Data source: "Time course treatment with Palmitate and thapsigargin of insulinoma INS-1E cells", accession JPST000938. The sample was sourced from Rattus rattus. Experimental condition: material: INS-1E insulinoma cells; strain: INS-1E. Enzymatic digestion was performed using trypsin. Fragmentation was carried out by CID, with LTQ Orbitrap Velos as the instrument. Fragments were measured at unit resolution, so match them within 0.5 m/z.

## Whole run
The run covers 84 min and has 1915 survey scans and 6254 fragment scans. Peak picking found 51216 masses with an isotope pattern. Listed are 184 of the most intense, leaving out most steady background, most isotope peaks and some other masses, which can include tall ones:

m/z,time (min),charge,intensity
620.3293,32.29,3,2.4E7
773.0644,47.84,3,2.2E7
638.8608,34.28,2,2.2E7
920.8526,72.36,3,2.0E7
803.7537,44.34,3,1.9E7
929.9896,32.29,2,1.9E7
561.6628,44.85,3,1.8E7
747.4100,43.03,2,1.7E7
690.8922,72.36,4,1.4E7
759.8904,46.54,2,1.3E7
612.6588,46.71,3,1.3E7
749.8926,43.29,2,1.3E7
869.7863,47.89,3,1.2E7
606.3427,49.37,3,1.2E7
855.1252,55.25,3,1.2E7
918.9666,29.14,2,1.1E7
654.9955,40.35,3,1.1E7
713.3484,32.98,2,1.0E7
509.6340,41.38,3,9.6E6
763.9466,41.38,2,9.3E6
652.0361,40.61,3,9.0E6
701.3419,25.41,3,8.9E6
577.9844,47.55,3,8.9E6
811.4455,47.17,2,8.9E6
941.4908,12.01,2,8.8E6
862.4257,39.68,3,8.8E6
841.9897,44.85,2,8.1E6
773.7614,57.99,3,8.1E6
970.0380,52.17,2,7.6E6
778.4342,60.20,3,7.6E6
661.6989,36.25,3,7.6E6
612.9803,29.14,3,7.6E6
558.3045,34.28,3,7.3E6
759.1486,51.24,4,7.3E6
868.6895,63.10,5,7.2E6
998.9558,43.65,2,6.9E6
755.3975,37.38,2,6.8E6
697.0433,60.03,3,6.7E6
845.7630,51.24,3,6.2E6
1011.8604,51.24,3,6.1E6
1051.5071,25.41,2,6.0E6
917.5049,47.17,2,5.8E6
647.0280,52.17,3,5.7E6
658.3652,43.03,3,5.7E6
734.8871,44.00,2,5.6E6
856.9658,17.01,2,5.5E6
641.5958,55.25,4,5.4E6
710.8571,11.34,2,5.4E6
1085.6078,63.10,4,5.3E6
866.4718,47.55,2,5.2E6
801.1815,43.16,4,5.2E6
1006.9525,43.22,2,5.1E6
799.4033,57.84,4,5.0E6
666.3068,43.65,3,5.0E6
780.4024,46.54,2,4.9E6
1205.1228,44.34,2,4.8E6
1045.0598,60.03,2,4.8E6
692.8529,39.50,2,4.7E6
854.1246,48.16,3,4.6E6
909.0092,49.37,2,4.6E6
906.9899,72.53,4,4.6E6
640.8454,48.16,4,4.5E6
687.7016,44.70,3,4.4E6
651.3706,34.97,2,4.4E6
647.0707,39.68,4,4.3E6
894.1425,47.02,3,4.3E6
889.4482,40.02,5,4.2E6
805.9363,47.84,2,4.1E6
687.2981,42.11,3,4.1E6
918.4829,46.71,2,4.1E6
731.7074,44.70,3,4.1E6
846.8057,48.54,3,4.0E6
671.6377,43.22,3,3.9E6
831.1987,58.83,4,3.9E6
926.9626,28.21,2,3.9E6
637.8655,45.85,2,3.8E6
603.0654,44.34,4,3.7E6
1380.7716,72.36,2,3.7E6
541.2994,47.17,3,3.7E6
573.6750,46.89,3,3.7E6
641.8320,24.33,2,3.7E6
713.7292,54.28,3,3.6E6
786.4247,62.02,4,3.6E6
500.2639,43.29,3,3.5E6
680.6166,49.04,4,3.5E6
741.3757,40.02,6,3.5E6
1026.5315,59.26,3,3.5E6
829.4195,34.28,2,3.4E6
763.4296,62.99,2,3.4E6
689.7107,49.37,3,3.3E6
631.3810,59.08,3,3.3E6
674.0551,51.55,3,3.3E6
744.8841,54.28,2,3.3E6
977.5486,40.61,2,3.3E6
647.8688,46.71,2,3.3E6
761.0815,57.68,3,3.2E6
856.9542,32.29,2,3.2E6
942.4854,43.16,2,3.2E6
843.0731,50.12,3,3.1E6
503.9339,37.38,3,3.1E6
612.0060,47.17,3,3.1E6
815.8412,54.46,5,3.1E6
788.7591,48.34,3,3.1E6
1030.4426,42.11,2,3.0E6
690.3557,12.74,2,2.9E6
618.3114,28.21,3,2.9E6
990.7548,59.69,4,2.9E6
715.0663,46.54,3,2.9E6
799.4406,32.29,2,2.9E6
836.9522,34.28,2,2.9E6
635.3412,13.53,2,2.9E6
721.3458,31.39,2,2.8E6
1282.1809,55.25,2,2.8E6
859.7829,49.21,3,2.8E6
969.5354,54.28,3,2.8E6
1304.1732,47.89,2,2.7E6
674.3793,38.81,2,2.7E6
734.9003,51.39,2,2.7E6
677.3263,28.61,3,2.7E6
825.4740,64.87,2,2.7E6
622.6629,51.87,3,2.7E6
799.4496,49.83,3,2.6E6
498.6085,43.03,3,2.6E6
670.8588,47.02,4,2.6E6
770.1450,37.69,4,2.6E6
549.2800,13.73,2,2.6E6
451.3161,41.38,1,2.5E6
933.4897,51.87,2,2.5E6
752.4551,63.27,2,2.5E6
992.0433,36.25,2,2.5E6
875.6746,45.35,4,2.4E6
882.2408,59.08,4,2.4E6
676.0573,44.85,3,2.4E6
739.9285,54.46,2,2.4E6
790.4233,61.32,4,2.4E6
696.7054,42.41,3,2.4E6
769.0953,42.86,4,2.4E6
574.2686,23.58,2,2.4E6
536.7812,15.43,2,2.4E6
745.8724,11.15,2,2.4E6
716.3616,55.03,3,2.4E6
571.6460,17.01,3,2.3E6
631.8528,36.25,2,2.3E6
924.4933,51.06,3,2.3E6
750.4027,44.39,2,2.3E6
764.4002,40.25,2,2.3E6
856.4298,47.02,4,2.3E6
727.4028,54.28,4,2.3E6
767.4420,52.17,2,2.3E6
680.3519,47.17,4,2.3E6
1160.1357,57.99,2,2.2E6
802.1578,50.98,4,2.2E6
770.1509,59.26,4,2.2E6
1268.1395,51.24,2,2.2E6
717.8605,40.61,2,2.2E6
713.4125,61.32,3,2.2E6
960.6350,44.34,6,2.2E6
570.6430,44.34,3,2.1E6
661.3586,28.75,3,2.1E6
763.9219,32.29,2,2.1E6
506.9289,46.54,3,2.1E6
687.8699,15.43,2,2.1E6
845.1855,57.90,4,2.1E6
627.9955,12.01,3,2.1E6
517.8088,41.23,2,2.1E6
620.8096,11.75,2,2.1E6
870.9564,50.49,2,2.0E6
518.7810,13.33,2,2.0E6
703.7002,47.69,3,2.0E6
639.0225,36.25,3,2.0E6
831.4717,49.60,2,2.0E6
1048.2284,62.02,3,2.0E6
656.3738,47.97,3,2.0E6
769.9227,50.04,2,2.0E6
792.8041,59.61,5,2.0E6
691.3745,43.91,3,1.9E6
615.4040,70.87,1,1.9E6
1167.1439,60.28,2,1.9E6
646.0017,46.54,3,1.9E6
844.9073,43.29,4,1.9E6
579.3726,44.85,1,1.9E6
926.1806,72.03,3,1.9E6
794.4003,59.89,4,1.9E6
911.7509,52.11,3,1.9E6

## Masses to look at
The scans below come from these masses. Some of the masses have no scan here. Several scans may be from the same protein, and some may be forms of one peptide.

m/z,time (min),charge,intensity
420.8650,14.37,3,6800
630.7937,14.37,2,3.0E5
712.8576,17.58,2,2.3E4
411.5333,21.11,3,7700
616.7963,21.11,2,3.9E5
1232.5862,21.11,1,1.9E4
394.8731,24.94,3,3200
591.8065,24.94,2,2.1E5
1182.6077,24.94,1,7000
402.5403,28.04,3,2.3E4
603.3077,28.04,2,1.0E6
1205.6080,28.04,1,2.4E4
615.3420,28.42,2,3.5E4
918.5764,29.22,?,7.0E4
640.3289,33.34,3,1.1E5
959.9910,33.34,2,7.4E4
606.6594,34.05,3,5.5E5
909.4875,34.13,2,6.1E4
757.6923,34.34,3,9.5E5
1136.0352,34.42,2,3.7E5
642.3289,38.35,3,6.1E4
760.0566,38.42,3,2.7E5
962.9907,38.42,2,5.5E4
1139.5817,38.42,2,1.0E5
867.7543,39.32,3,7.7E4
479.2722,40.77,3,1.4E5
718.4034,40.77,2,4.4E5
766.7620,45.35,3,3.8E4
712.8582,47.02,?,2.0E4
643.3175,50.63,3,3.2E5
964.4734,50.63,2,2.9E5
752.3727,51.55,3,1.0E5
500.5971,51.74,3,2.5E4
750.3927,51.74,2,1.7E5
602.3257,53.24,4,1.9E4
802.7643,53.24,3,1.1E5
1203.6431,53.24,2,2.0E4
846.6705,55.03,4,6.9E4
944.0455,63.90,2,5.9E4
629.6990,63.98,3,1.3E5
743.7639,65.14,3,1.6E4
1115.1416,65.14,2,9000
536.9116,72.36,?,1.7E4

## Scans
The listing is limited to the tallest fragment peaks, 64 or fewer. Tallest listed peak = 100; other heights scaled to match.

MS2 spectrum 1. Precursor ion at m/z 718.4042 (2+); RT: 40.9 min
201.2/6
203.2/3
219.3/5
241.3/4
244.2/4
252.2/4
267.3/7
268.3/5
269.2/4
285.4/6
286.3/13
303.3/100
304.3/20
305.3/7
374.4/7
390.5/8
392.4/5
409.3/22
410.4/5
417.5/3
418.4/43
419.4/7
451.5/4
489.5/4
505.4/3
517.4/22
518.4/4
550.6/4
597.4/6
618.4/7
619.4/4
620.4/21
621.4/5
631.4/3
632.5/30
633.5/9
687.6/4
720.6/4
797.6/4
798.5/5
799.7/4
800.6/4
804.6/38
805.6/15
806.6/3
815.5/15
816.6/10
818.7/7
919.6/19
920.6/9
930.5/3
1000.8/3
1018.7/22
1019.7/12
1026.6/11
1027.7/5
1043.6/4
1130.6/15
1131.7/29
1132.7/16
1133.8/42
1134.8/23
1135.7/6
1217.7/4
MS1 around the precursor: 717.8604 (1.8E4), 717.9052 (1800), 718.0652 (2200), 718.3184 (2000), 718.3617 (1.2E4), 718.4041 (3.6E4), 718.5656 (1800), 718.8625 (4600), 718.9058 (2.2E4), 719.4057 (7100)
What it could be:
#1 [+304.2054]-LVDSVTVDQR (99%)
Assignments: 285.4 y2-H2O, 286.3 y2-NH3, 303.3 y2, 390.5 a1, 418.4 b1 or y3, 489.5 a2, 517.4 y4 or b2, 618.4 y5, 632.5 b3, 633.5 b3 iso1, 800.6 b5-H2O, 804.6 y7, 805.6 y7 iso1, 818.7 b5, 919.6 b6 or y8, 1000.8 b7-H2O, 1018.7 b7 or y9, 1133.8 b8, 1134.8 b8 iso1

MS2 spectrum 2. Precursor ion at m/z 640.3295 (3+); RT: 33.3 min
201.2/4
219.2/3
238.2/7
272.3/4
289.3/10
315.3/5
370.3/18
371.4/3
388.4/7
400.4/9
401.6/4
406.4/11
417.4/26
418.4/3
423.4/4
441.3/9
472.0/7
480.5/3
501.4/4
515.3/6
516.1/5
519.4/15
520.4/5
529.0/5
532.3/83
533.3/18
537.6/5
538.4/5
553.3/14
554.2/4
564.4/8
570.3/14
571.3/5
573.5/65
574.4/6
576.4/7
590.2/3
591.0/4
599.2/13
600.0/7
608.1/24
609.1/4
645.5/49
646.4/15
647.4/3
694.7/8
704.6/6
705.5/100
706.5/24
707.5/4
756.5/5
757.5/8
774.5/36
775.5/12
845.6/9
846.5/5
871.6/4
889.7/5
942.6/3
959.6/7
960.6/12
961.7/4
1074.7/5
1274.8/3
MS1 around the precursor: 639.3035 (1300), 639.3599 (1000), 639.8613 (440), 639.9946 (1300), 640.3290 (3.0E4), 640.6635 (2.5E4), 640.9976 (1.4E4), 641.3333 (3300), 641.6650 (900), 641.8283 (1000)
What it could be:
#1 [+304.2054]-TLGEPSANAEIDQNR (99%)
Assignments: 272.3 y2-NH3, 289.3 y2, 400.4 y3-NH3, 406.4 b1, 417.4 y3, 418.4 y3 iso1, 423.4 y7 2+, 480.5 y8 2+, 501.4 b2-H2O, 519.4 b2, 520.4 b2 iso1, 529.0 b8-H2O 2+, 532.3 y4, 533.3 y4 iso1, 564.4 b9-H2O 2+, 573.5 b9 2+, 576.4 b3, 599.2 y11-H2O 2+ or y11-NH3 2+, 608.1 y11 2+, 645.5 y5, 646.4 y5 iso1, 694.7 b11 2+, 705.5 b4, 706.5 b4 iso1, 756.5 y6-H2O, 774.5 y6, 775.5 y6 iso1, 845.6 y7, 846.5 y7 iso1, 871.6 b6-H2O, 889.7 b6, 959.6 y8, 960.6 b7, 961.7 b7 iso1, 1074.7 b8, 1274.8 b10

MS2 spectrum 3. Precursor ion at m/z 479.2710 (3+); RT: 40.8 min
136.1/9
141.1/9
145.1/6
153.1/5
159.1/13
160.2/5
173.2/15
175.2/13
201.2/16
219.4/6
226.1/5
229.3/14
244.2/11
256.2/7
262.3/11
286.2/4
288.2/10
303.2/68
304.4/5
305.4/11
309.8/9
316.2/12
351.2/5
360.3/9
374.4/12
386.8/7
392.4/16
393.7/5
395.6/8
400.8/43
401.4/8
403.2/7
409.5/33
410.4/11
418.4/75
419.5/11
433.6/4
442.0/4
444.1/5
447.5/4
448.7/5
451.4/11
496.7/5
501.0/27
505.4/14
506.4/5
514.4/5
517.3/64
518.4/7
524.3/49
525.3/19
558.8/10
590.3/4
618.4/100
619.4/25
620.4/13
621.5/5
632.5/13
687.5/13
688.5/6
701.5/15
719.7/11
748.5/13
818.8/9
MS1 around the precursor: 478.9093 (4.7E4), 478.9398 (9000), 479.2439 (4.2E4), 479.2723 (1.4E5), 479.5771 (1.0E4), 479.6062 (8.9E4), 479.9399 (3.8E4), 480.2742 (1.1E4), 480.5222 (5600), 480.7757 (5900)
Same neutral mass as scan 1, in a different charge state and at about the same time. Recurring here: scan 1's b3, y2 and y5.
What it could be:
#1 [+304.2054]-LVDSVTVDQR (99%)
Assignments: 175.2 y1, 286.2 y2-NH3, 303.2 y2, 309.8 y5 2+, 393.7 y7-H2O 2+, 400.8 b5-H2O 2+, 409.5 b5 2+, 418.4 b1 or y3, 451.4 b6-H2O 2+ or y8-H2O 2+, 501.0 b7-H2O 2+ or y9-H2O 2+, 517.3 y4, 518.4 y4 iso1, 618.4 y5, 619.4 y5 iso1, 632.5 b3, 701.5 b4-H2O

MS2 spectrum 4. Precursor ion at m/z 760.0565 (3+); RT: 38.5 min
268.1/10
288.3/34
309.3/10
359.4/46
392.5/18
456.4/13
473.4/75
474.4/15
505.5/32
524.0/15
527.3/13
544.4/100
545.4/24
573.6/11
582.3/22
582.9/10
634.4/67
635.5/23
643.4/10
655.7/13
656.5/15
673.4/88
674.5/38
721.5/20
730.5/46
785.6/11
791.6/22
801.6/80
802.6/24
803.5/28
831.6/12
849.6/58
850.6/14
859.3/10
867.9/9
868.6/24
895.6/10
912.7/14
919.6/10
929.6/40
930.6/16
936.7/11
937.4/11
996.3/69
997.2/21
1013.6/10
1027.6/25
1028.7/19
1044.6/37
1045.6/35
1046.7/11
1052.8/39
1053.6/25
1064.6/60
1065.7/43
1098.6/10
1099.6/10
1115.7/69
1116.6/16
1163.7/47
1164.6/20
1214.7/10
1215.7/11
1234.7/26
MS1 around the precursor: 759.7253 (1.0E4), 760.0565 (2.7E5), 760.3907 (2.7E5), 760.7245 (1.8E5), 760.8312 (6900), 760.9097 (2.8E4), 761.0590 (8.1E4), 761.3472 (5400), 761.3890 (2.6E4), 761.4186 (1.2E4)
What it could be:
#1 [+304.2054]-SLESQSQVADQQEANALR (99%)
Assignments: 288.3 y2, 359.4 y3, 456.4 y4-NH3, 473.4 y4, 474.4 y4 iso1, 505.5 b2, 544.4 y5, 545.4 y5 iso1, 634.4 b3, 635.5 b3 iso1, 673.4 y6, 674.5 y6 iso1, 721.5 b4, 730.5 b11-H2O 2+, 801.6 y7, 802.6 y7 iso1, 803.5 b12 2+, 831.6 b5-H2O, 849.6 b5, 850.6 b5 iso1, 867.9 b13 2+, 929.6 y8, 930.6 y8 iso1, 936.7 b6, 996.3 b16 2+, 1027.6 y9-NH3, 1028.7 y9-NH3 iso1, 1044.6 y9, 1052.8 b17 2+, 1064.6 b7, 1065.7 b7 iso1, 1098.6 y10-NH3, 1115.7 y10, 1116.6 y10 iso1, 1163.7 b8, 1164.6 b8 iso1, 1214.7 y11, 1234.7 b9

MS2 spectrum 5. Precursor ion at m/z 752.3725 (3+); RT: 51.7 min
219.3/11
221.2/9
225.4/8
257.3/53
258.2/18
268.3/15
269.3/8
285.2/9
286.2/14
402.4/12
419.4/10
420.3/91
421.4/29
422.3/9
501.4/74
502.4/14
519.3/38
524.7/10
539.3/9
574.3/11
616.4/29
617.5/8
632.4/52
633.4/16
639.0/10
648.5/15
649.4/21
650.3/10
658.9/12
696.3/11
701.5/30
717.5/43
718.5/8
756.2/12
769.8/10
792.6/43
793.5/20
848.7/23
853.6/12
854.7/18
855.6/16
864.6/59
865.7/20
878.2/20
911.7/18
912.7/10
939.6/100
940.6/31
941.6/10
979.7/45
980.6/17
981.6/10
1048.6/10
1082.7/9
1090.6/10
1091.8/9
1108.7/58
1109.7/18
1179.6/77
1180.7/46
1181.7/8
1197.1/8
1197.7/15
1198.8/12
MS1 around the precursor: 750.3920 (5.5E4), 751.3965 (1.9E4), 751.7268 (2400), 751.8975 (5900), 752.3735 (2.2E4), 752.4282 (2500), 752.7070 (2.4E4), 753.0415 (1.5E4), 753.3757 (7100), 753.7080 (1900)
What it could be:
#1 [+304.2054]-DVIC[+57.0215]FHAEDFTDVVQR (99%)
Assignments: 285.2 y2-H2O, 286.2 y2-NH3, 402.4 y3, 420.3 b1, 421.4 b1 iso1, 501.4 y4, 502.4 y4 iso1, 519.3 b2, 616.4 y5, 617.5 y5 iso1, 632.4 b3, 633.4 b3 iso1, 639.0 b8 2+, 658.9 y11 2+, 696.3 b9 2+, 717.5 y6, 718.5 y6 iso1, 792.6 b4, 793.5 b4 iso1, 864.6 y7, 865.7 y7 iso1, 878.2 b12 2+, 939.6 b5, 940.6 b5 iso1, 979.7 y8, 980.6 y8 iso1, 1048.6 a6, 1108.7 y9, 1109.7 y9 iso1, 1179.6 y10, 1180.7 y10 iso1

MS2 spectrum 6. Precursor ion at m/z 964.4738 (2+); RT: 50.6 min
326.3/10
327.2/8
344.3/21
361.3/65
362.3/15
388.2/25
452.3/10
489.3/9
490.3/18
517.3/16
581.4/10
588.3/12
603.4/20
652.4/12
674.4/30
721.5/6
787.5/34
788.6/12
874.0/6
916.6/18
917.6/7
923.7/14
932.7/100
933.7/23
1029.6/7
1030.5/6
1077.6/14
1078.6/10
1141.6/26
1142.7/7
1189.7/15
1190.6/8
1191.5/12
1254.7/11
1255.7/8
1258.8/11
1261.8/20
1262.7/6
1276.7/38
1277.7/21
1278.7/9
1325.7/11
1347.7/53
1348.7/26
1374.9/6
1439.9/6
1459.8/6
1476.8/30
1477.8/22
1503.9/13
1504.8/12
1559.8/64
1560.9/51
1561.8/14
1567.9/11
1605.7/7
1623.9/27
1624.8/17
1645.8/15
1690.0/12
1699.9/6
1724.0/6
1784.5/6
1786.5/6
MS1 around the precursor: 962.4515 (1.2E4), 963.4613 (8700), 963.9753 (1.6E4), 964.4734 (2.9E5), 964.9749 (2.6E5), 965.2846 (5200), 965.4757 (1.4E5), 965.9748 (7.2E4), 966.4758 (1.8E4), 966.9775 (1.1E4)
What it could be:
#1 [+304.2054]-M[+15.9949]EASC[+57.0215]LELALEGER (99%)
Assignments: 344.3 y3-NH3, 361.3 y3, 362.3 y3 iso1, 452.3 b1, 490.3 y4, 581.4 b2, 603.4 y5, 652.4 b3, 674.4 y6, 721.5 b4-H2O, 787.5 y7, 788.6 y7 iso1, 916.6 y8, 917.6 y8 iso1, 1029.6 y9, 1030.5 y9 iso1, 1141.6 b7, 1142.7 b7 iso1, 1189.7 y10, 1190.6 y10 iso1, 1254.7 b8, 1255.7 b8 iso1, 1276.7 y11, 1277.7 y11 iso1, 1325.7 b9, 1347.7 y12, 1348.7 y12 iso1, 1459.8 y13-NH3, 1476.8 y13, 1477.8 y13 iso1, 1567.9 b11

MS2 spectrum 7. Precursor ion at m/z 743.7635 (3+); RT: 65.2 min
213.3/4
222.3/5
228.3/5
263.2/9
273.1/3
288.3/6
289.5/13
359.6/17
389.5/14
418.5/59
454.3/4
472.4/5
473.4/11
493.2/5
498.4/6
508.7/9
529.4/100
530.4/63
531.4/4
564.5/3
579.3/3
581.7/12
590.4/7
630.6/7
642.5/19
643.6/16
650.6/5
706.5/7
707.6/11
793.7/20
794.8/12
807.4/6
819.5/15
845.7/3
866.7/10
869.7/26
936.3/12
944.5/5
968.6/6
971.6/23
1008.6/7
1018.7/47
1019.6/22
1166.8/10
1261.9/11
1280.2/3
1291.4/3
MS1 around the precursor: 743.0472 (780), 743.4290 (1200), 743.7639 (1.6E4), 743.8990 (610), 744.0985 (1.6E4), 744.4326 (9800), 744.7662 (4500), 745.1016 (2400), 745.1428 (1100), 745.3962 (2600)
What it could be:
#1 [+304.2054]-IYPDPELEVQVLGLAIR (99%)
Assignments: 288.3 y2, 359.6 y3, 418.5 b1, 472.4 y4, 529.4 y5, 581.7 b2, 642.5 y6, 650.6 a3, 793.7 b4, 869.7 y8, 936.3 b14 2+, 968.6 y9, 971.6 b15 2+, 1261.9 b8

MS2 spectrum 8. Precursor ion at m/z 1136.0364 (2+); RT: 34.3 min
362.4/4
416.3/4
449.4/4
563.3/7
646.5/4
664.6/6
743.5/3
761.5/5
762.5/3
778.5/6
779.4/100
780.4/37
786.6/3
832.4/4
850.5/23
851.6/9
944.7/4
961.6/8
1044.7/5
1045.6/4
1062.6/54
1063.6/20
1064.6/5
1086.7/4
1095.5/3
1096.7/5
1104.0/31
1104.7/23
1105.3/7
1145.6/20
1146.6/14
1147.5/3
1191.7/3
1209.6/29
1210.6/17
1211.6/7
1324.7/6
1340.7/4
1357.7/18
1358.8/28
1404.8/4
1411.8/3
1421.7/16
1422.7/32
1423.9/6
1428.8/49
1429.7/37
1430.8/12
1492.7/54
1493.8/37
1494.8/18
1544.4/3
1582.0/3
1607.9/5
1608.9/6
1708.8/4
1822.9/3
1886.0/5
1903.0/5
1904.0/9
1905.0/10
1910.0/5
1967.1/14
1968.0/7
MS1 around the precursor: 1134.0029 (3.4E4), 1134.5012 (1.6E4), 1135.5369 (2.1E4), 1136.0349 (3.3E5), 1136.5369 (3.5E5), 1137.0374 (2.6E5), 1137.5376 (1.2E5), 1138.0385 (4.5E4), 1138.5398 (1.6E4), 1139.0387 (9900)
What it could be:
#1 [+304.2054]-GSNTDAPDTM[+15.9949]TGNC[+57.0215]LLQR (99%)
Assignments: 362.4 b1, 416.3 y3, 449.4 b2, 563.3 b3, 646.5 b4-H2O, 664.6 b4, 761.5 b5-H2O, 779.4 b5, 780.4 b5 iso1, 832.4 b6-H2O, 850.5 b6, 851.6 b6 iso1, 961.6 y8, 1044.7 b8-H2O, 1062.6 b8, 1063.6 b8 iso1, 1145.6 b9-H2O, 1146.6 b9-H2O iso1, 1191.7 y10-H2O, 1209.6 y10, 1210.6 y10 iso1, 1324.7 y11, 1404.8 y12-NH3, 1411.8 b11, 1421.7 y12, 1492.7 y13, 1493.8 y13 iso1, 1607.9 y14, 1608.9 y14 iso1, 1708.8 y15, 1822.9 y16, 1910.0 y17

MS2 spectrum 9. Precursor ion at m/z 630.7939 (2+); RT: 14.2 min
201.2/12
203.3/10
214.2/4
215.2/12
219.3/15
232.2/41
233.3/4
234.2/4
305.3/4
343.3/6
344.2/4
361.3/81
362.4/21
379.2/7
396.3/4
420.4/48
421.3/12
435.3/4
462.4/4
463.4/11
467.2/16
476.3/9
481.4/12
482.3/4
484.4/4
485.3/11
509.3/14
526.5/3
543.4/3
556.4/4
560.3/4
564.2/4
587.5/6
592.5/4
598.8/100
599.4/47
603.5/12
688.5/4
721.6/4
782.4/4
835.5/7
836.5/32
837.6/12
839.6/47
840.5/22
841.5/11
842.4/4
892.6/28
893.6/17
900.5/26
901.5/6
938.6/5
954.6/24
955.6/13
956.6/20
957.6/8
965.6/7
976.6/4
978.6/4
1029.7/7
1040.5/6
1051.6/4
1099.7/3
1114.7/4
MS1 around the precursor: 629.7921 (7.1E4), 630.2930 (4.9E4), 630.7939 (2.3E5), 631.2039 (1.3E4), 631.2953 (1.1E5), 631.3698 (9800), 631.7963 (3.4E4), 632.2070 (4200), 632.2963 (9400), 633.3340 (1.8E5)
What it could be:
#1 [+304.2054]-GFM[+15.9949]EDEGR (99%)
Assignments: 214.2 y2-H2O, 215.2 y2-NH3, 232.2 y2, 343.3 y3-H2O, 361.3 y3, 362.4 b1, 476.3 y4, 481.4 a2, 509.3 b2, 900.5 b5, 901.5 b5 iso1, 1029.7 b6

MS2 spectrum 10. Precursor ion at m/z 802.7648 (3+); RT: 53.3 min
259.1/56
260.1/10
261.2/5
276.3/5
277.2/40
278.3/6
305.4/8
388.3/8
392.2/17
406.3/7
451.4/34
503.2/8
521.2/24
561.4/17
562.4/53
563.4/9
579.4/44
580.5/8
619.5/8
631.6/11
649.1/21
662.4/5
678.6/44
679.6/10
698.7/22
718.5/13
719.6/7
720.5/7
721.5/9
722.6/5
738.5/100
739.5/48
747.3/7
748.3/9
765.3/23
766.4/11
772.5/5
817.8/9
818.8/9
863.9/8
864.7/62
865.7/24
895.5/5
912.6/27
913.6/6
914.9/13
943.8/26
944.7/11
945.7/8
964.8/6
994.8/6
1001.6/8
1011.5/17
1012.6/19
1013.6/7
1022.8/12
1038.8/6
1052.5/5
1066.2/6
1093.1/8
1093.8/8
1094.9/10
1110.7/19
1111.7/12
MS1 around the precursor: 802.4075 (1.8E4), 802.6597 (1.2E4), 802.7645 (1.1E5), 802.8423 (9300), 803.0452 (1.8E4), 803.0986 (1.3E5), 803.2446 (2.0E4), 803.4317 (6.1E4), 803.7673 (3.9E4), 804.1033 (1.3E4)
What it could be:
#1 [+42.0106]-SM[+15.9949]EDPFFVVK[+304.2054]GEVQK[+304.2054] (99%)
Assignments: 259.1 b2-H2O, 277.2 b2, 406.3 b3, 451.4 y1, 503.2 b4-H2O, 521.2 b4, 561.4 y2-H2O, 562.4 y2-NH3, 563.4 y2-NH3 iso1, 579.4 y2, 580.5 y2 iso1, 649.1 y6 2+, 678.6 y3, 679.6 y3 iso1, 698.7 y7 2+, 747.3 b6-H2O, 748.3 y8 2+, 765.3 b6, 766.4 b6 iso1, 864.7 y5, 865.7 y5 iso1, 912.6 b7, 913.6 b7 iso1, 914.9 b13 2+, 943.8 y11 2+, 1001.6 y12 2+, 1011.5 b8, 1110.7 b9, 1111.7 b9 iso1

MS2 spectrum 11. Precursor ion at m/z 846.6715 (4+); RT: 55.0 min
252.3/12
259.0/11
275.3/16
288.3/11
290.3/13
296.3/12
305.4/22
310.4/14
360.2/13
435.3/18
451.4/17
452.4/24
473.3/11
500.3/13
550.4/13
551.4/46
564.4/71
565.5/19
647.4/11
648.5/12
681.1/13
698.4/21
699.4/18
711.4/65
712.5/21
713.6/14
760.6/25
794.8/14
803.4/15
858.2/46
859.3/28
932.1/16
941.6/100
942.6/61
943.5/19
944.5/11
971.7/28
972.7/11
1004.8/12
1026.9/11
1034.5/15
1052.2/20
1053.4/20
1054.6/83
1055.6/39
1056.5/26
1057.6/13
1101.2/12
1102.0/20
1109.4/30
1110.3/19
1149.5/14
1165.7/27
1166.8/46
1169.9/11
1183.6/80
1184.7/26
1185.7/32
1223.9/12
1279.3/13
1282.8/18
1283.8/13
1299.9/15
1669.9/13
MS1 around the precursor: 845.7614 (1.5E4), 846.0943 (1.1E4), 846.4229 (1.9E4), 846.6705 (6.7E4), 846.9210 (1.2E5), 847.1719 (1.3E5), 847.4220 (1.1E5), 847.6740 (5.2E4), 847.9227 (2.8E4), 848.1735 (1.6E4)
What it could be:
#1 [+304.2054]-FVM[+15.9949]EGGLLDK[+304.2054]PDNC[+57.0215]PDMLFELM[+31.9898]R (60%)
#2 [+304.2054]-FVM[+15.9949]EGGLLDK[+304.2054]PDNC[+57.0215]PDM[+31.9898]LFELMR (25%)
#3 something unlisted (15%)
Same sequence; the site is what is uncertain.
Assignments (top candidate): 451.4 y3, 452.4 b1, 551.4 b2, 698.4 b3, 858.2 b10 2+, 941.6 b6, 942.6 b6 iso1, 971.7 y7, 972.7 y7 iso1, 1054.6 b7, 1055.6 b7 iso1, 1101.2 b14 2+, 1109.4 y15 2+, 1149.5 b15 2+, 1165.7 y16 2+, 1183.6 y9, 1184.7 y9 iso1, 1279.3 y19 2+, 1282.8 b9, 1283.8 b9 iso1, 1669.9 y13

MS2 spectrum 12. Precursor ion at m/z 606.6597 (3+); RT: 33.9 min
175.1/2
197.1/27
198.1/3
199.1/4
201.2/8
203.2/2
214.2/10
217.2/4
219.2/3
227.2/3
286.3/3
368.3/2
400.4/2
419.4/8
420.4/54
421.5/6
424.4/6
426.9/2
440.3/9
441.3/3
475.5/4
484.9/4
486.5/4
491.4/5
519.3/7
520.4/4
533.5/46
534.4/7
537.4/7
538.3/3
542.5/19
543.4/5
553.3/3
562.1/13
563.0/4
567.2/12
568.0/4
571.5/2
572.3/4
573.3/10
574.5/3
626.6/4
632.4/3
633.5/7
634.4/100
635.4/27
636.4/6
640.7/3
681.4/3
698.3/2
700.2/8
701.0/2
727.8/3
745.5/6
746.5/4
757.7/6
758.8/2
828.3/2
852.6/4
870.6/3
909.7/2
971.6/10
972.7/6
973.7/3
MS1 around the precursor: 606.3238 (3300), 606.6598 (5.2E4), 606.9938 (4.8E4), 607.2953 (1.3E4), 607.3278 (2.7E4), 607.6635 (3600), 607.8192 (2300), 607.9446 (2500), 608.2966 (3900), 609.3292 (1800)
What it could be:
#1 [+304.2054]-DVDGRPEIQRLDT (90%)
Assignments: 420.4 b1, 421.5 b1 iso1, 491.4 a2, 519.3 b2, 537.4 b7 2+, 567.2 b12 3+, 632.4 y5, 634.4 b3, 635.4 b3 iso1, 700.2 y12 2+, 745.5 y6, 746.5 y6 iso1, 971.6 y8, 972.7 y8 iso1

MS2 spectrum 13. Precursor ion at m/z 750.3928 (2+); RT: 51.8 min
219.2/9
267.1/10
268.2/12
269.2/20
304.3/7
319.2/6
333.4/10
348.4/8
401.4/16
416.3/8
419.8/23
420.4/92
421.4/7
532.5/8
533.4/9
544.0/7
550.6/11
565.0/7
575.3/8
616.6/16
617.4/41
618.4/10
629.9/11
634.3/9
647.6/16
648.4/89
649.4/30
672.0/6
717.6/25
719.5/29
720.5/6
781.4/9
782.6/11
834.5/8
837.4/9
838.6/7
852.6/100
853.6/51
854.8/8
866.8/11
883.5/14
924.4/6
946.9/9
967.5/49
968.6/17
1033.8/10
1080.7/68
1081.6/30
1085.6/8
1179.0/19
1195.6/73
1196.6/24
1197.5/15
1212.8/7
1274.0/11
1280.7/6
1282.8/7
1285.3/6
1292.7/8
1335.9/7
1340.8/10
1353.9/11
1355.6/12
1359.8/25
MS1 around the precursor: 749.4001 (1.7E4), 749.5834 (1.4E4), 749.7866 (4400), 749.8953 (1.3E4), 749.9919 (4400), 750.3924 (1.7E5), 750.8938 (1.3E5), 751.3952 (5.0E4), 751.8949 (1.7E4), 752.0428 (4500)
What it could be:
#1 [+304.2054]-DIDAFW[+31.9898]LQR (90%)
Assignments: 416.3 y3, 420.4 b1, 421.4 b1 iso1, 533.4 b2, 617.4 y4-NH3, 618.4 y4-NH3 iso1, 634.3 y4, 648.4 b3, 649.4 b3 iso1, 719.5 b4, 720.5 b4 iso1, 781.4 y5, 834.5 y6-H2O, 852.6 y6, 853.6 y6 iso1, 967.5 y7, 968.6 y7 iso1, 1080.7 y8, 1081.6 y8 iso1

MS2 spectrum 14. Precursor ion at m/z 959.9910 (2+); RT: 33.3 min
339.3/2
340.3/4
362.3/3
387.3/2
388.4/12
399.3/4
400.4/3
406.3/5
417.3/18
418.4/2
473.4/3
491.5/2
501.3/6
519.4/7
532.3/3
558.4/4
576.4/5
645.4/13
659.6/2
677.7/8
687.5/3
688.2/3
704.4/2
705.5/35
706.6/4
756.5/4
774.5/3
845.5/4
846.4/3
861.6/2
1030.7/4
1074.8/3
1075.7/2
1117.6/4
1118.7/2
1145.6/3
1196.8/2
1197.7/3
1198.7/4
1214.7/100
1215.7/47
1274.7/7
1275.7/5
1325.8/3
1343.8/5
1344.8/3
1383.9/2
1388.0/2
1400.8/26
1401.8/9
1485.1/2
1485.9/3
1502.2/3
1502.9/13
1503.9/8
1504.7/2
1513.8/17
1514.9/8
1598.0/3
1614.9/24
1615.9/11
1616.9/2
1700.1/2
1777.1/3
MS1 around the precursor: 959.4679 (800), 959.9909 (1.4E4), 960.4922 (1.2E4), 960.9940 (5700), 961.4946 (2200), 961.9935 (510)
Same neutral mass as scan 2, at another charge and at about the same time. The peaks in common include scan 2's b2, b3, b4, b10, y3, y4, y5 and y7.
What it could be:
#1 [+304.2054]-TLGEPSANAEIDQNR (99%)
Assignments: 399.3 y3-H2O, 406.3 b1, 417.3 y3, 418.4 y3 iso1, 491.5 a2, 519.4 b2, 532.3 y4, 558.4 b3-H2O, 576.4 b3, 645.4 y5, 687.5 b4-H2O, 705.5 b4, 706.6 b4 iso1, 756.5 y6-H2O, 845.5 y7, 846.4 y7 iso1, 861.6 a6, 1030.7 y9, 1117.6 y10, 1118.7 y10 iso1, 1145.6 b9, 1214.7 y11, 1215.7 y11 iso1, 1274.7 b10, 1275.7 b10 iso1, 1325.8 y12-H2O, 1343.8 y12, 1344.8 y12 iso1, 1388.0 b11, 1400.8 y13, 1401.8 y13 iso1, 1485.9 b12-NH3, 1502.9 b12, 1503.9 b12 iso1, 1513.8 y14, 1514.9 y14 iso1

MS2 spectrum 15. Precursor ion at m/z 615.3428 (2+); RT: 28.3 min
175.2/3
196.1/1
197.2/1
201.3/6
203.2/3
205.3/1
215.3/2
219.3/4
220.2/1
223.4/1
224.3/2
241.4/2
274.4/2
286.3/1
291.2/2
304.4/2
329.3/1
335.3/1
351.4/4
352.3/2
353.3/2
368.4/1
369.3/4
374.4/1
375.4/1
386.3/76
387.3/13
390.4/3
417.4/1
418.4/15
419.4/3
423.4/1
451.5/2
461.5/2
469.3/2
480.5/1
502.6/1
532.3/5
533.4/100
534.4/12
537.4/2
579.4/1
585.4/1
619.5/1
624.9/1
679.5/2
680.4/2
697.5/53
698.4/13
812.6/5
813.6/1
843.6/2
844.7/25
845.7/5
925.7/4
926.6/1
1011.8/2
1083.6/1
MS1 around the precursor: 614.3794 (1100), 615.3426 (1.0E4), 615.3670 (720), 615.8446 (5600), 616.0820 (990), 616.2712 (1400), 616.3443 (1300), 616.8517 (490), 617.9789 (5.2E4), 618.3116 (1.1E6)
What it could be:
#1 [+304.2054]-LDPVDGPGR (95%)
Assignments: 175.2 y1, 369.3 y4-NH3, 386.3 y4, 387.3 y4 iso1, 390.4 a1, 418.4 b1, 419.4 b1 iso1, 533.4 b2, 534.4 b2 iso1, 679.5 y7-H2O, 697.5 y7, 698.4 y7 iso1, 812.6 y8, 813.6 y8 iso1, 844.7 b5, 845.7 b5 iso1

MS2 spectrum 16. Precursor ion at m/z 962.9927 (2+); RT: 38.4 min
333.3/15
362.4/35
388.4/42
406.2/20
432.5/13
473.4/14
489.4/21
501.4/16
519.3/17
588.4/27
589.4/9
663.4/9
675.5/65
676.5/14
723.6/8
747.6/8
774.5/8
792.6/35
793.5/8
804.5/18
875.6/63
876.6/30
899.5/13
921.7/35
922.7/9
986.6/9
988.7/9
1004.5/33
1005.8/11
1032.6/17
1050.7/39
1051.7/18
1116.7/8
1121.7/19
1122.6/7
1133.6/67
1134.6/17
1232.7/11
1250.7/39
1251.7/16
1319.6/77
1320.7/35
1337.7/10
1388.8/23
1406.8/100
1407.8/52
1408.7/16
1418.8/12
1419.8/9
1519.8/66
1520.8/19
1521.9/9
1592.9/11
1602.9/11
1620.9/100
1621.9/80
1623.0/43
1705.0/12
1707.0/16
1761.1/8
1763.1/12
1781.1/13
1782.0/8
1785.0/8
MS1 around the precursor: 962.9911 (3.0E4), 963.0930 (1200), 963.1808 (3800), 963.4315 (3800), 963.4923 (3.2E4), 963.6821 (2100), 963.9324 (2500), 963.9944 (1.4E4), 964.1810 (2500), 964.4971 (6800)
What it could be:
#1 [+304.2054]-TLSGEEEAESVGVASR (99%)
Assignments: 333.3 y3, 406.2 b1, 432.5 y4, 489.4 y5, 501.4 b2-H2O, 519.3 b2, 588.4 y6 or b3-H2O, 663.4 b4, 675.5 y7, 676.5 y7 iso1, 747.6 b12 2+, 774.5 b5-H2O, 792.6 b5, 793.5 b5 iso1, 804.5 y8, 875.6 y9, 876.6 y9 iso1, 921.7 b6, 922.7 b6 iso1, 986.6 y10-H2O, 1004.5 y10, 1032.6 b7-H2O, 1050.7 b7, 1051.7 b7 iso1, 1116.7 y11-NH3, 1121.7 b8, 1122.6 b8 iso1, 1133.6 y11, 1134.6 y11 iso1, 1232.7 b9-H2O, 1250.7 b9, 1251.7 b9 iso1, 1319.6 y13, 1320.7 y13 iso1, 1337.7 b10, 1406.8 y14, 1407.8 y14 iso1, 1418.8 b11-H2O, 1419.8 b11-H2O iso1, 1519.8 y15, 1520.8 y15 iso1, 1592.9 b13

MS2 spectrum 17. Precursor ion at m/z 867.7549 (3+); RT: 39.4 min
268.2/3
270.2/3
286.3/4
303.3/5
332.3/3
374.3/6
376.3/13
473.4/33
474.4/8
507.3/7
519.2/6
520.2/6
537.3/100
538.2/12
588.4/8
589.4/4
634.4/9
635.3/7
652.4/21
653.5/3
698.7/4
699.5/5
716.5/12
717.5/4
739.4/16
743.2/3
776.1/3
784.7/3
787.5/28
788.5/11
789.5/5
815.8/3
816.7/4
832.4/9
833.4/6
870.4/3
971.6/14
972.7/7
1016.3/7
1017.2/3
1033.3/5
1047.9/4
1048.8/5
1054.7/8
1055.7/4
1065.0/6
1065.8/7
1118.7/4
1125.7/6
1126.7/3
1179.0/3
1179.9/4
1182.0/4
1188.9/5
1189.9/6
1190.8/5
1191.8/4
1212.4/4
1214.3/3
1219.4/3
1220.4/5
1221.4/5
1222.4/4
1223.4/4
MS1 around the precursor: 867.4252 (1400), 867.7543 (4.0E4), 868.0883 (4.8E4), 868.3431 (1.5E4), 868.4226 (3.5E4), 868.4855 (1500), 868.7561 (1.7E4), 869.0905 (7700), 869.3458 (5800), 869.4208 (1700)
What it could be:
#1 [+304.2054]-ADRDESSP[+15.9949]YAAM[+15.9949]LAAQDVAQR (60%)
#2 something unlisted (40%)
Assignments: 286.3 y2-NH3, 303.3 y2, 374.3 y3, 376.3 b1, 473.4 y4, 474.4 y4 iso1, 588.4 y5, 589.4 y5 iso1, 716.5 y6, 717.5 y6 iso1, 787.5 y7, 788.5 y7 iso1, 971.6 y9, 972.7 y9 iso1, 1118.7 y10, 1214.3 b20 2+

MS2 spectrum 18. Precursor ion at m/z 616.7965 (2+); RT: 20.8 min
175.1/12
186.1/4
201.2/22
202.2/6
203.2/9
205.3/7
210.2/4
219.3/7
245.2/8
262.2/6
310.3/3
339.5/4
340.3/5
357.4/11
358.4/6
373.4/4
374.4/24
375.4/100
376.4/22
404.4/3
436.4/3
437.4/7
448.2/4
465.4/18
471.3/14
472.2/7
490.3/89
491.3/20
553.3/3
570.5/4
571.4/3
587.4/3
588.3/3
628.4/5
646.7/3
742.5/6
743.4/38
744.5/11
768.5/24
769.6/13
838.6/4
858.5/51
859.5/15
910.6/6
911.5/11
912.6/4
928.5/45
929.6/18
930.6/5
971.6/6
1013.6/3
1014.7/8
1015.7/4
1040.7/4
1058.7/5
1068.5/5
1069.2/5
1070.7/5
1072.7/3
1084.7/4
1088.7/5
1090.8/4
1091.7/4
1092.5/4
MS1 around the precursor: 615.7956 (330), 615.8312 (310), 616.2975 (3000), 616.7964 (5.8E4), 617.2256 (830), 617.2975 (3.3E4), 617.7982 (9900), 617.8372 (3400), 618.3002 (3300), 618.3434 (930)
What it could be:
#1 [+304.2054]-C[+57.0215]YDDLSR (99%)
Assignments: 175.1 y1, 245.2 y2-NH3, 262.2 y2, 357.4 y3-H2O, 375.4 y3, 376.4 y3 iso1, 437.4 a1, 465.4 b1, 490.3 y4, 491.3 y4 iso1, 587.4 y5-H2O, 628.4 b2, 743.4 b3, 744.5 b3 iso1, 768.5 y6, 769.6 y6 iso1, 858.5 b4, 859.5 b4 iso1, 971.6 b5, 1058.7 b6

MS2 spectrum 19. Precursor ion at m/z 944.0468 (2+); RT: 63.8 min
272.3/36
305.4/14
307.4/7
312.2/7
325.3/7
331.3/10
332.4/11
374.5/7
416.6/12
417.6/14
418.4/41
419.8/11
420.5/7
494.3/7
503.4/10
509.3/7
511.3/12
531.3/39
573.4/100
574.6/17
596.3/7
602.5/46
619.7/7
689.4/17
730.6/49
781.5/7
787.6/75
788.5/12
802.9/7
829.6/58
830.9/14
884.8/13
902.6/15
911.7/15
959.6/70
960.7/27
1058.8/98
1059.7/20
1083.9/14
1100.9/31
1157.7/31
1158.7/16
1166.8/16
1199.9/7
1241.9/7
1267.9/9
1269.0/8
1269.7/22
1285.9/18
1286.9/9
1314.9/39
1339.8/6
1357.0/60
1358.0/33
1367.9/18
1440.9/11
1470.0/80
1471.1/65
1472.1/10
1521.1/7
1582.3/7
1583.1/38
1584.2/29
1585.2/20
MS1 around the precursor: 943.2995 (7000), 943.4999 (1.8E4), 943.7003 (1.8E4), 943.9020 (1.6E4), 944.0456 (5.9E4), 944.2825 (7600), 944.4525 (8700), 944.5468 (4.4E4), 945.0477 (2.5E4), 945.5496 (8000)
What it could be:
#1 [+304.2054]-ILAQVVGDVDTSLPR (99%)
Assignments: 272.3 y2, 418.4 b1, 503.4 a2, 531.3 b2, 573.4 y5, 602.5 b3, 730.6 b4, 787.6 y7, 788.5 y7 iso1, 829.6 b5, 902.6 y8, 911.7 b6-NH3, 959.6 y9, 960.7 y9 iso1, 1058.8 y10, 1059.7 y10 iso1, 1100.9 b8, 1157.7 y11, 1158.7 y11 iso1, 1199.9 b9, 1285.9 y12, 1286.9 y12 iso1, 1314.9 b10, 1339.8 y13-NH3, 1357.0 y13, 1358.0 y13 iso1, 1470.0 y14, 1471.1 y14 iso1

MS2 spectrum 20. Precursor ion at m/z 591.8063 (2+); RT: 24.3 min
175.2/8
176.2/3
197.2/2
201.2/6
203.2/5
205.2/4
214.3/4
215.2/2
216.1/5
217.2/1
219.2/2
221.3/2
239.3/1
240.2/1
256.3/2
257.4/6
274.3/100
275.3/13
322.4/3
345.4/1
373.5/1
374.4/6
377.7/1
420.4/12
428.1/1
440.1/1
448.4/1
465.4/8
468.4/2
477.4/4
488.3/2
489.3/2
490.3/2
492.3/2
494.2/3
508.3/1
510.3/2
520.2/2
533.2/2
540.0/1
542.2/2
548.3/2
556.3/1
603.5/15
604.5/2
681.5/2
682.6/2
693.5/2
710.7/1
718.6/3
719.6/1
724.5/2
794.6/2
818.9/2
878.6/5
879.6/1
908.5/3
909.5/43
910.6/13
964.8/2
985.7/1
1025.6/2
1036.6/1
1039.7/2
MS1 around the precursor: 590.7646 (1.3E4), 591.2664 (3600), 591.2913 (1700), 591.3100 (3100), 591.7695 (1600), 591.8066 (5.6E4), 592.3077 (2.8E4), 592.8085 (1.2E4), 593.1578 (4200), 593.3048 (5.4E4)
What it could be:
#1 [+304.2054]-C[+57.0215]DLTDVR (98%)
Assignments: 175.2 y1, 257.4 y2-NH3, 274.3 y2, 465.4 b1, 603.5 y5, 604.5 y5 iso1, 718.6 y6, 719.6 y6 iso1, 909.5 b5, 910.6 b5 iso1

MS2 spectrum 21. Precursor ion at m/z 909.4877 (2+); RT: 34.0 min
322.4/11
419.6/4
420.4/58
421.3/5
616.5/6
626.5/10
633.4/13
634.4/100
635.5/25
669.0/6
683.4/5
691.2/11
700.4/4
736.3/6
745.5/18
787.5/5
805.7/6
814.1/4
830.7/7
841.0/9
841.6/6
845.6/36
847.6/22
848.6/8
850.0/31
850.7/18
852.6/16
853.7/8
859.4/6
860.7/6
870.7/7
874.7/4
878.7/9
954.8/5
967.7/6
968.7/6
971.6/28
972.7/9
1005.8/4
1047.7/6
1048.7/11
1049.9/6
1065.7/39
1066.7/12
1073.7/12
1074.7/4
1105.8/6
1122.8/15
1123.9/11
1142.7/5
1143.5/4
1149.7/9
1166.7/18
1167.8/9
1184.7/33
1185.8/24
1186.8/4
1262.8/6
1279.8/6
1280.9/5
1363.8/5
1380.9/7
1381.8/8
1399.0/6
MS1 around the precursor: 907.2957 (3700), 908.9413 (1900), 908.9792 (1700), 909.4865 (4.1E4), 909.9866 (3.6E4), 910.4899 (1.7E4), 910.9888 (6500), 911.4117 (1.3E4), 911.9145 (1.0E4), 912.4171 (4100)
Same neutral mass as scan 12, in a different charge state and at about the same time. Recurring here: that scan's b1, b3, y6 and y8.
What it could be:
#1 [+304.2054]-DVDGRPEIQRLDT (99%)
Assignments: 420.4 b1, 421.3 b1 iso1, 616.5 b3-H2O, 634.4 b3, 635.5 b3 iso1, 691.2 y12-H2O 2+, 745.5 y6, 847.6 b5, 848.6 b5 iso1, 850.0 b12 2+, 874.7 y7, 971.6 y8, 972.7 y8 iso1, 1073.7 b7, 1074.7 b7 iso1, 1166.7 y10-H2O, 1167.8 y10-H2O iso1, 1184.7 y10, 1185.8 y10 iso1, 1380.9 y12-H2O, 1381.8 y12-NH3

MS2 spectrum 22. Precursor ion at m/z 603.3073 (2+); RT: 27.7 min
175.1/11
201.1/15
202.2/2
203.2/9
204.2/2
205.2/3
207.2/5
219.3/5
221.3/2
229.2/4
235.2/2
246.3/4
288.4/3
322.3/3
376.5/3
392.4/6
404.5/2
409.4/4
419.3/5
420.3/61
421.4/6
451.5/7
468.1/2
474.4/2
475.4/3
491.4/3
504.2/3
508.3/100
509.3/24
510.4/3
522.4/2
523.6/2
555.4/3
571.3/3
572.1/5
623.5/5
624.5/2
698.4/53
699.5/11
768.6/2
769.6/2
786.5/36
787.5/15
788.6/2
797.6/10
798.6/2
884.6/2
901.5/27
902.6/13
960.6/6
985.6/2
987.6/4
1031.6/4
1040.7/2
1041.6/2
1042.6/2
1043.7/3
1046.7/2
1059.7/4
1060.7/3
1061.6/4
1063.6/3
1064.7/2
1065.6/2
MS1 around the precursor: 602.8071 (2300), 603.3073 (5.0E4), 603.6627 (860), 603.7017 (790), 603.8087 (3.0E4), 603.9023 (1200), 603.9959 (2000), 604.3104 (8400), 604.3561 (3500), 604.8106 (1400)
What it could be:
#1 [+304.2054]-DYDVYAR (99%)
Assignments: 175.1 y1, 229.2 y2-NH3, 246.3 y2, 409.4 y3, 420.3 b1, 421.4 b1 iso1, 491.4 y4-NH3, 508.3 y4, 509.3 y4 iso1, 555.4 a2, 623.5 y5, 624.5 y5 iso1, 698.4 b3, 699.5 b3 iso1, 768.6 y6-H2O, 786.5 y6, 787.5 y6 iso1, 797.6 b4, 798.6 b4 iso1, 960.6 b5, 1031.6 b6

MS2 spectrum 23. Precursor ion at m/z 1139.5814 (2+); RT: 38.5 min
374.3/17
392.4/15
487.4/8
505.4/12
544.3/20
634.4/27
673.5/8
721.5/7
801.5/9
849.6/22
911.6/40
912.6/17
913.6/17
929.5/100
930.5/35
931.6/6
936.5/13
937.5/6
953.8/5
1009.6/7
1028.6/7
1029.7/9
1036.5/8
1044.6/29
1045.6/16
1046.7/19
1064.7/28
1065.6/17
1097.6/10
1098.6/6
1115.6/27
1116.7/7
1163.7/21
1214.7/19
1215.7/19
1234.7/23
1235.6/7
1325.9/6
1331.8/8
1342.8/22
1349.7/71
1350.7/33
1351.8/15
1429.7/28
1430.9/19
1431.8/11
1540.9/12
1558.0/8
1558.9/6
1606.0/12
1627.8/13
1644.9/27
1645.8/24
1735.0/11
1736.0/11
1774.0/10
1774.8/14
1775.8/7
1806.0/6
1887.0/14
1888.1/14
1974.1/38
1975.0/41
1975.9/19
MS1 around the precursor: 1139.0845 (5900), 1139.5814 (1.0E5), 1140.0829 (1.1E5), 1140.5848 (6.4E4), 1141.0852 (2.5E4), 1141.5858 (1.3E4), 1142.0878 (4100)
The same neutral mass as scan 4, in a different charge state and at about the same time. Shared peaks include scan 4's b9, y5, y6, y7, y8, y9, y10 and y11.
What it could be:
#1 [+304.2054]-SLESQSQVADQQEANALR (99%)
Assignments: 392.4 b1, 487.4 b2-H2O, 505.4 b2, 544.3 y5, 634.4 b3, 673.5 y6, 721.5 b4, 801.5 y7, 849.6 b5, 911.6 y8-H2O, 929.5 y8, 930.5 y8 iso1, 936.5 b6, 937.5 b6 iso1, 1036.5 a7, 1044.6 y9, 1045.6 y9 iso1, 1046.7 b7-H2O, 1064.7 b7, 1065.6 b7 iso1, 1097.6 y10-H2O, 1115.6 y10, 1116.7 y10 iso1, 1163.7 b8, 1214.7 y11, 1234.7 b9, 1235.6 b9 iso1, 1331.8 b10-H2O, 1342.8 y12, 1349.7 b10, 1350.7 b10 iso1, 1429.7 y13, 1430.9 y13 iso1, 1540.9 y14-NH3, 1558.0 y14, 1558.9 y14 iso1, 1606.0 b12, 1627.8 y15-NH3, 1644.9 y15, 1645.8 y15 iso1, 1735.0 b13, 1736.0 b13 iso1, 1774.0 y16, 1806.0 b14, 1887.0 y17, 1888.1 y17 iso1, 1974.1 b16-NH3, 1975.0 b16-NH3 iso1

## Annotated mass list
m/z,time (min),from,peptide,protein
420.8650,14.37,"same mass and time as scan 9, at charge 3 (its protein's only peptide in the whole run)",[+304.2054]-GFM[+15.9949]EDEGR,Gtf3c1 (rests on one peptide)
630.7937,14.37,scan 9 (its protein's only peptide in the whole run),[+304.2054]-GFM[+15.9949]EDEGR,Gtf3c1 (rests on one peptide)
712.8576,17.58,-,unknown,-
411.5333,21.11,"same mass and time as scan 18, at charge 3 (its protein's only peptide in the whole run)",[+304.2054]-C[+57.0215]YDDLSR,Nol6 (rests on one peptide)
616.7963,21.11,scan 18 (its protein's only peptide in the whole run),[+304.2054]-C[+57.0215]YDDLSR,Nol6 (rests on one peptide)
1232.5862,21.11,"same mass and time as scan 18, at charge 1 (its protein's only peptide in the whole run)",[+304.2054]-C[+57.0215]YDDLSR,Nol6 (rests on one peptide)
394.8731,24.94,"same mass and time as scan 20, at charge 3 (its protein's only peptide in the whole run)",[+304.2054]-C[+57.0215]DLTDVR,Rab22a (rests on one peptide)
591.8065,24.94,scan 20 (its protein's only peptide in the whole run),[+304.2054]-C[+57.0215]DLTDVR,Rab22a (rests on one peptide)
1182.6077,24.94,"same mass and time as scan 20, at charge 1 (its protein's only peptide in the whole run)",[+304.2054]-C[+57.0215]DLTDVR,Rab22a (rests on one peptide)
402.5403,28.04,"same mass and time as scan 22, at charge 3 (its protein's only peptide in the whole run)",[+304.2054]-DYDVYAR,Pcyt1a (or a close relative) (rests on one peptide)
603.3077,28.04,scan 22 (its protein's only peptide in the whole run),[+304.2054]-DYDVYAR,Pcyt1a (or a close relative) (rests on one peptide)
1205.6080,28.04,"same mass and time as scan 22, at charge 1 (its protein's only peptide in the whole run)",[+304.2054]-DYDVYAR,Pcyt1a (or a close relative) (rests on one peptide)
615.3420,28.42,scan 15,[+304.2054]-LDPVDGPGR,Tns3
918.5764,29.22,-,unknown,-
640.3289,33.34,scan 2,[+304.2054]-TLGEPSANAEIDQNR,Rif1
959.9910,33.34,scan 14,[+304.2054]-TLGEPSANAEIDQNR,Rif1
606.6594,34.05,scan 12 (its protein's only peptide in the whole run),[+304.2054]-DVDGRPEIQRLDT,Cmtm4 (rests on one peptide)
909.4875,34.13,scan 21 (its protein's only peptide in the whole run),[+304.2054]-DVDGRPEIQRLDT,Cmtm4 (rests on one peptide)
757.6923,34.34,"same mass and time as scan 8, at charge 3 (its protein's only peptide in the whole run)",[+304.2054]-GSNTDAPDTM[+15.9949]TGNC[+57.0215]LLQR,Ankfy1 (rests on one peptide)
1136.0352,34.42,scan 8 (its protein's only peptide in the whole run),[+304.2054]-GSNTDAPDTM[+15.9949]TGNC[+57.0215]LLQR,Ankfy1 (rests on one peptide)
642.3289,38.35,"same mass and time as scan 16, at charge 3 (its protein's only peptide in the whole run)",[+304.2054]-TLSGEEEAESVGVASR,Borcs6 (rests on one peptide)
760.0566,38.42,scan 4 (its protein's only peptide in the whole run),[+304.2054]-SLESQSQVADQQEANALR,Parp10 (rests on one peptide)
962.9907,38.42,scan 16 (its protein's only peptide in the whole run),[+304.2054]-TLSGEEEAESVGVASR,Borcs6 (rests on one peptide)
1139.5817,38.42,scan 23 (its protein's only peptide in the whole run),[+304.2054]-SLESQSQVADQQEANALR,Parp10 (rests on one peptide)
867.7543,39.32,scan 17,[+304.2054]-ADRDESSP[+15.9949]YAAM[+15.9949]LAAQDVAQR (uncertain),"Rps14, if the peptide is right"
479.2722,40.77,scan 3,[+304.2054]-LVDSVTVDQR,Rnf213
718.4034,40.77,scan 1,[+304.2054]-LVDSVTVDQR,Rnf213
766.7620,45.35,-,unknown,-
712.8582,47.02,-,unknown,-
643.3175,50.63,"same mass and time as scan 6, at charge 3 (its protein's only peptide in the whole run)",[+304.2054]-M[+15.9949]EASC[+57.0215]LELALEGER,Gpsm1 (rests on one peptide)
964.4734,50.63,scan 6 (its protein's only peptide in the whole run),[+304.2054]-M[+15.9949]EASC[+57.0215]LELALEGER,Gpsm1 (rests on one peptide)
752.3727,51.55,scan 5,[+304.2054]-DVIC[+57.0215]FHAEDFTDVVQR,Rsbn1
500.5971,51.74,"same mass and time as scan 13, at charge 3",[+304.2054]-DIDAFW[+31.9898]LQR,Snrnp200
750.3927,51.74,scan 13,[+304.2054]-DIDAFW[+31.9898]LQR,Snrnp200
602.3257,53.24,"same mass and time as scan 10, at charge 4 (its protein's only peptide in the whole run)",[+42.0106]-SM[+15.9949]EDPFFVVK[+304.2054]GEVQK[+304.2054],Stx6 (rests on one peptide)
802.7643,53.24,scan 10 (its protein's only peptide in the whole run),[+42.0106]-SM[+15.9949]EDPFFVVK[+304.2054]GEVQK[+304.2054],Stx6 (rests on one peptide)
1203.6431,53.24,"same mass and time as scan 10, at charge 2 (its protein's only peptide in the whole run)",[+42.0106]-SM[+15.9949]EDPFFVVK[+304.2054]GEVQK[+304.2054],Stx6 (rests on one peptide)
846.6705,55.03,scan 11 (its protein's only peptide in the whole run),[+304.2054]-FVM[+15.9949]EGGLLDK[+304.2054]PDNC[+57.0215]PDMLFELM[+31.9898]R (site uncertain),Igf1r (rests on one peptide)
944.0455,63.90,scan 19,[+304.2054]-ILAQVVGDVDTSLPR,Eftud2
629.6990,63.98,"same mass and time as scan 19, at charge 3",[+304.2054]-ILAQVVGDVDTSLPR,Eftud2
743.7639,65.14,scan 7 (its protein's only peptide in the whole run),[+304.2054]-IYPDPELEVQVLGLAIR,Traf4 (rests on one peptide)
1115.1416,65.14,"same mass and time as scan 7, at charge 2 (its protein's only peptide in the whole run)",[+304.2054]-IYPDPELEVQVLGLAIR,Traf4 (rests on one peptide)
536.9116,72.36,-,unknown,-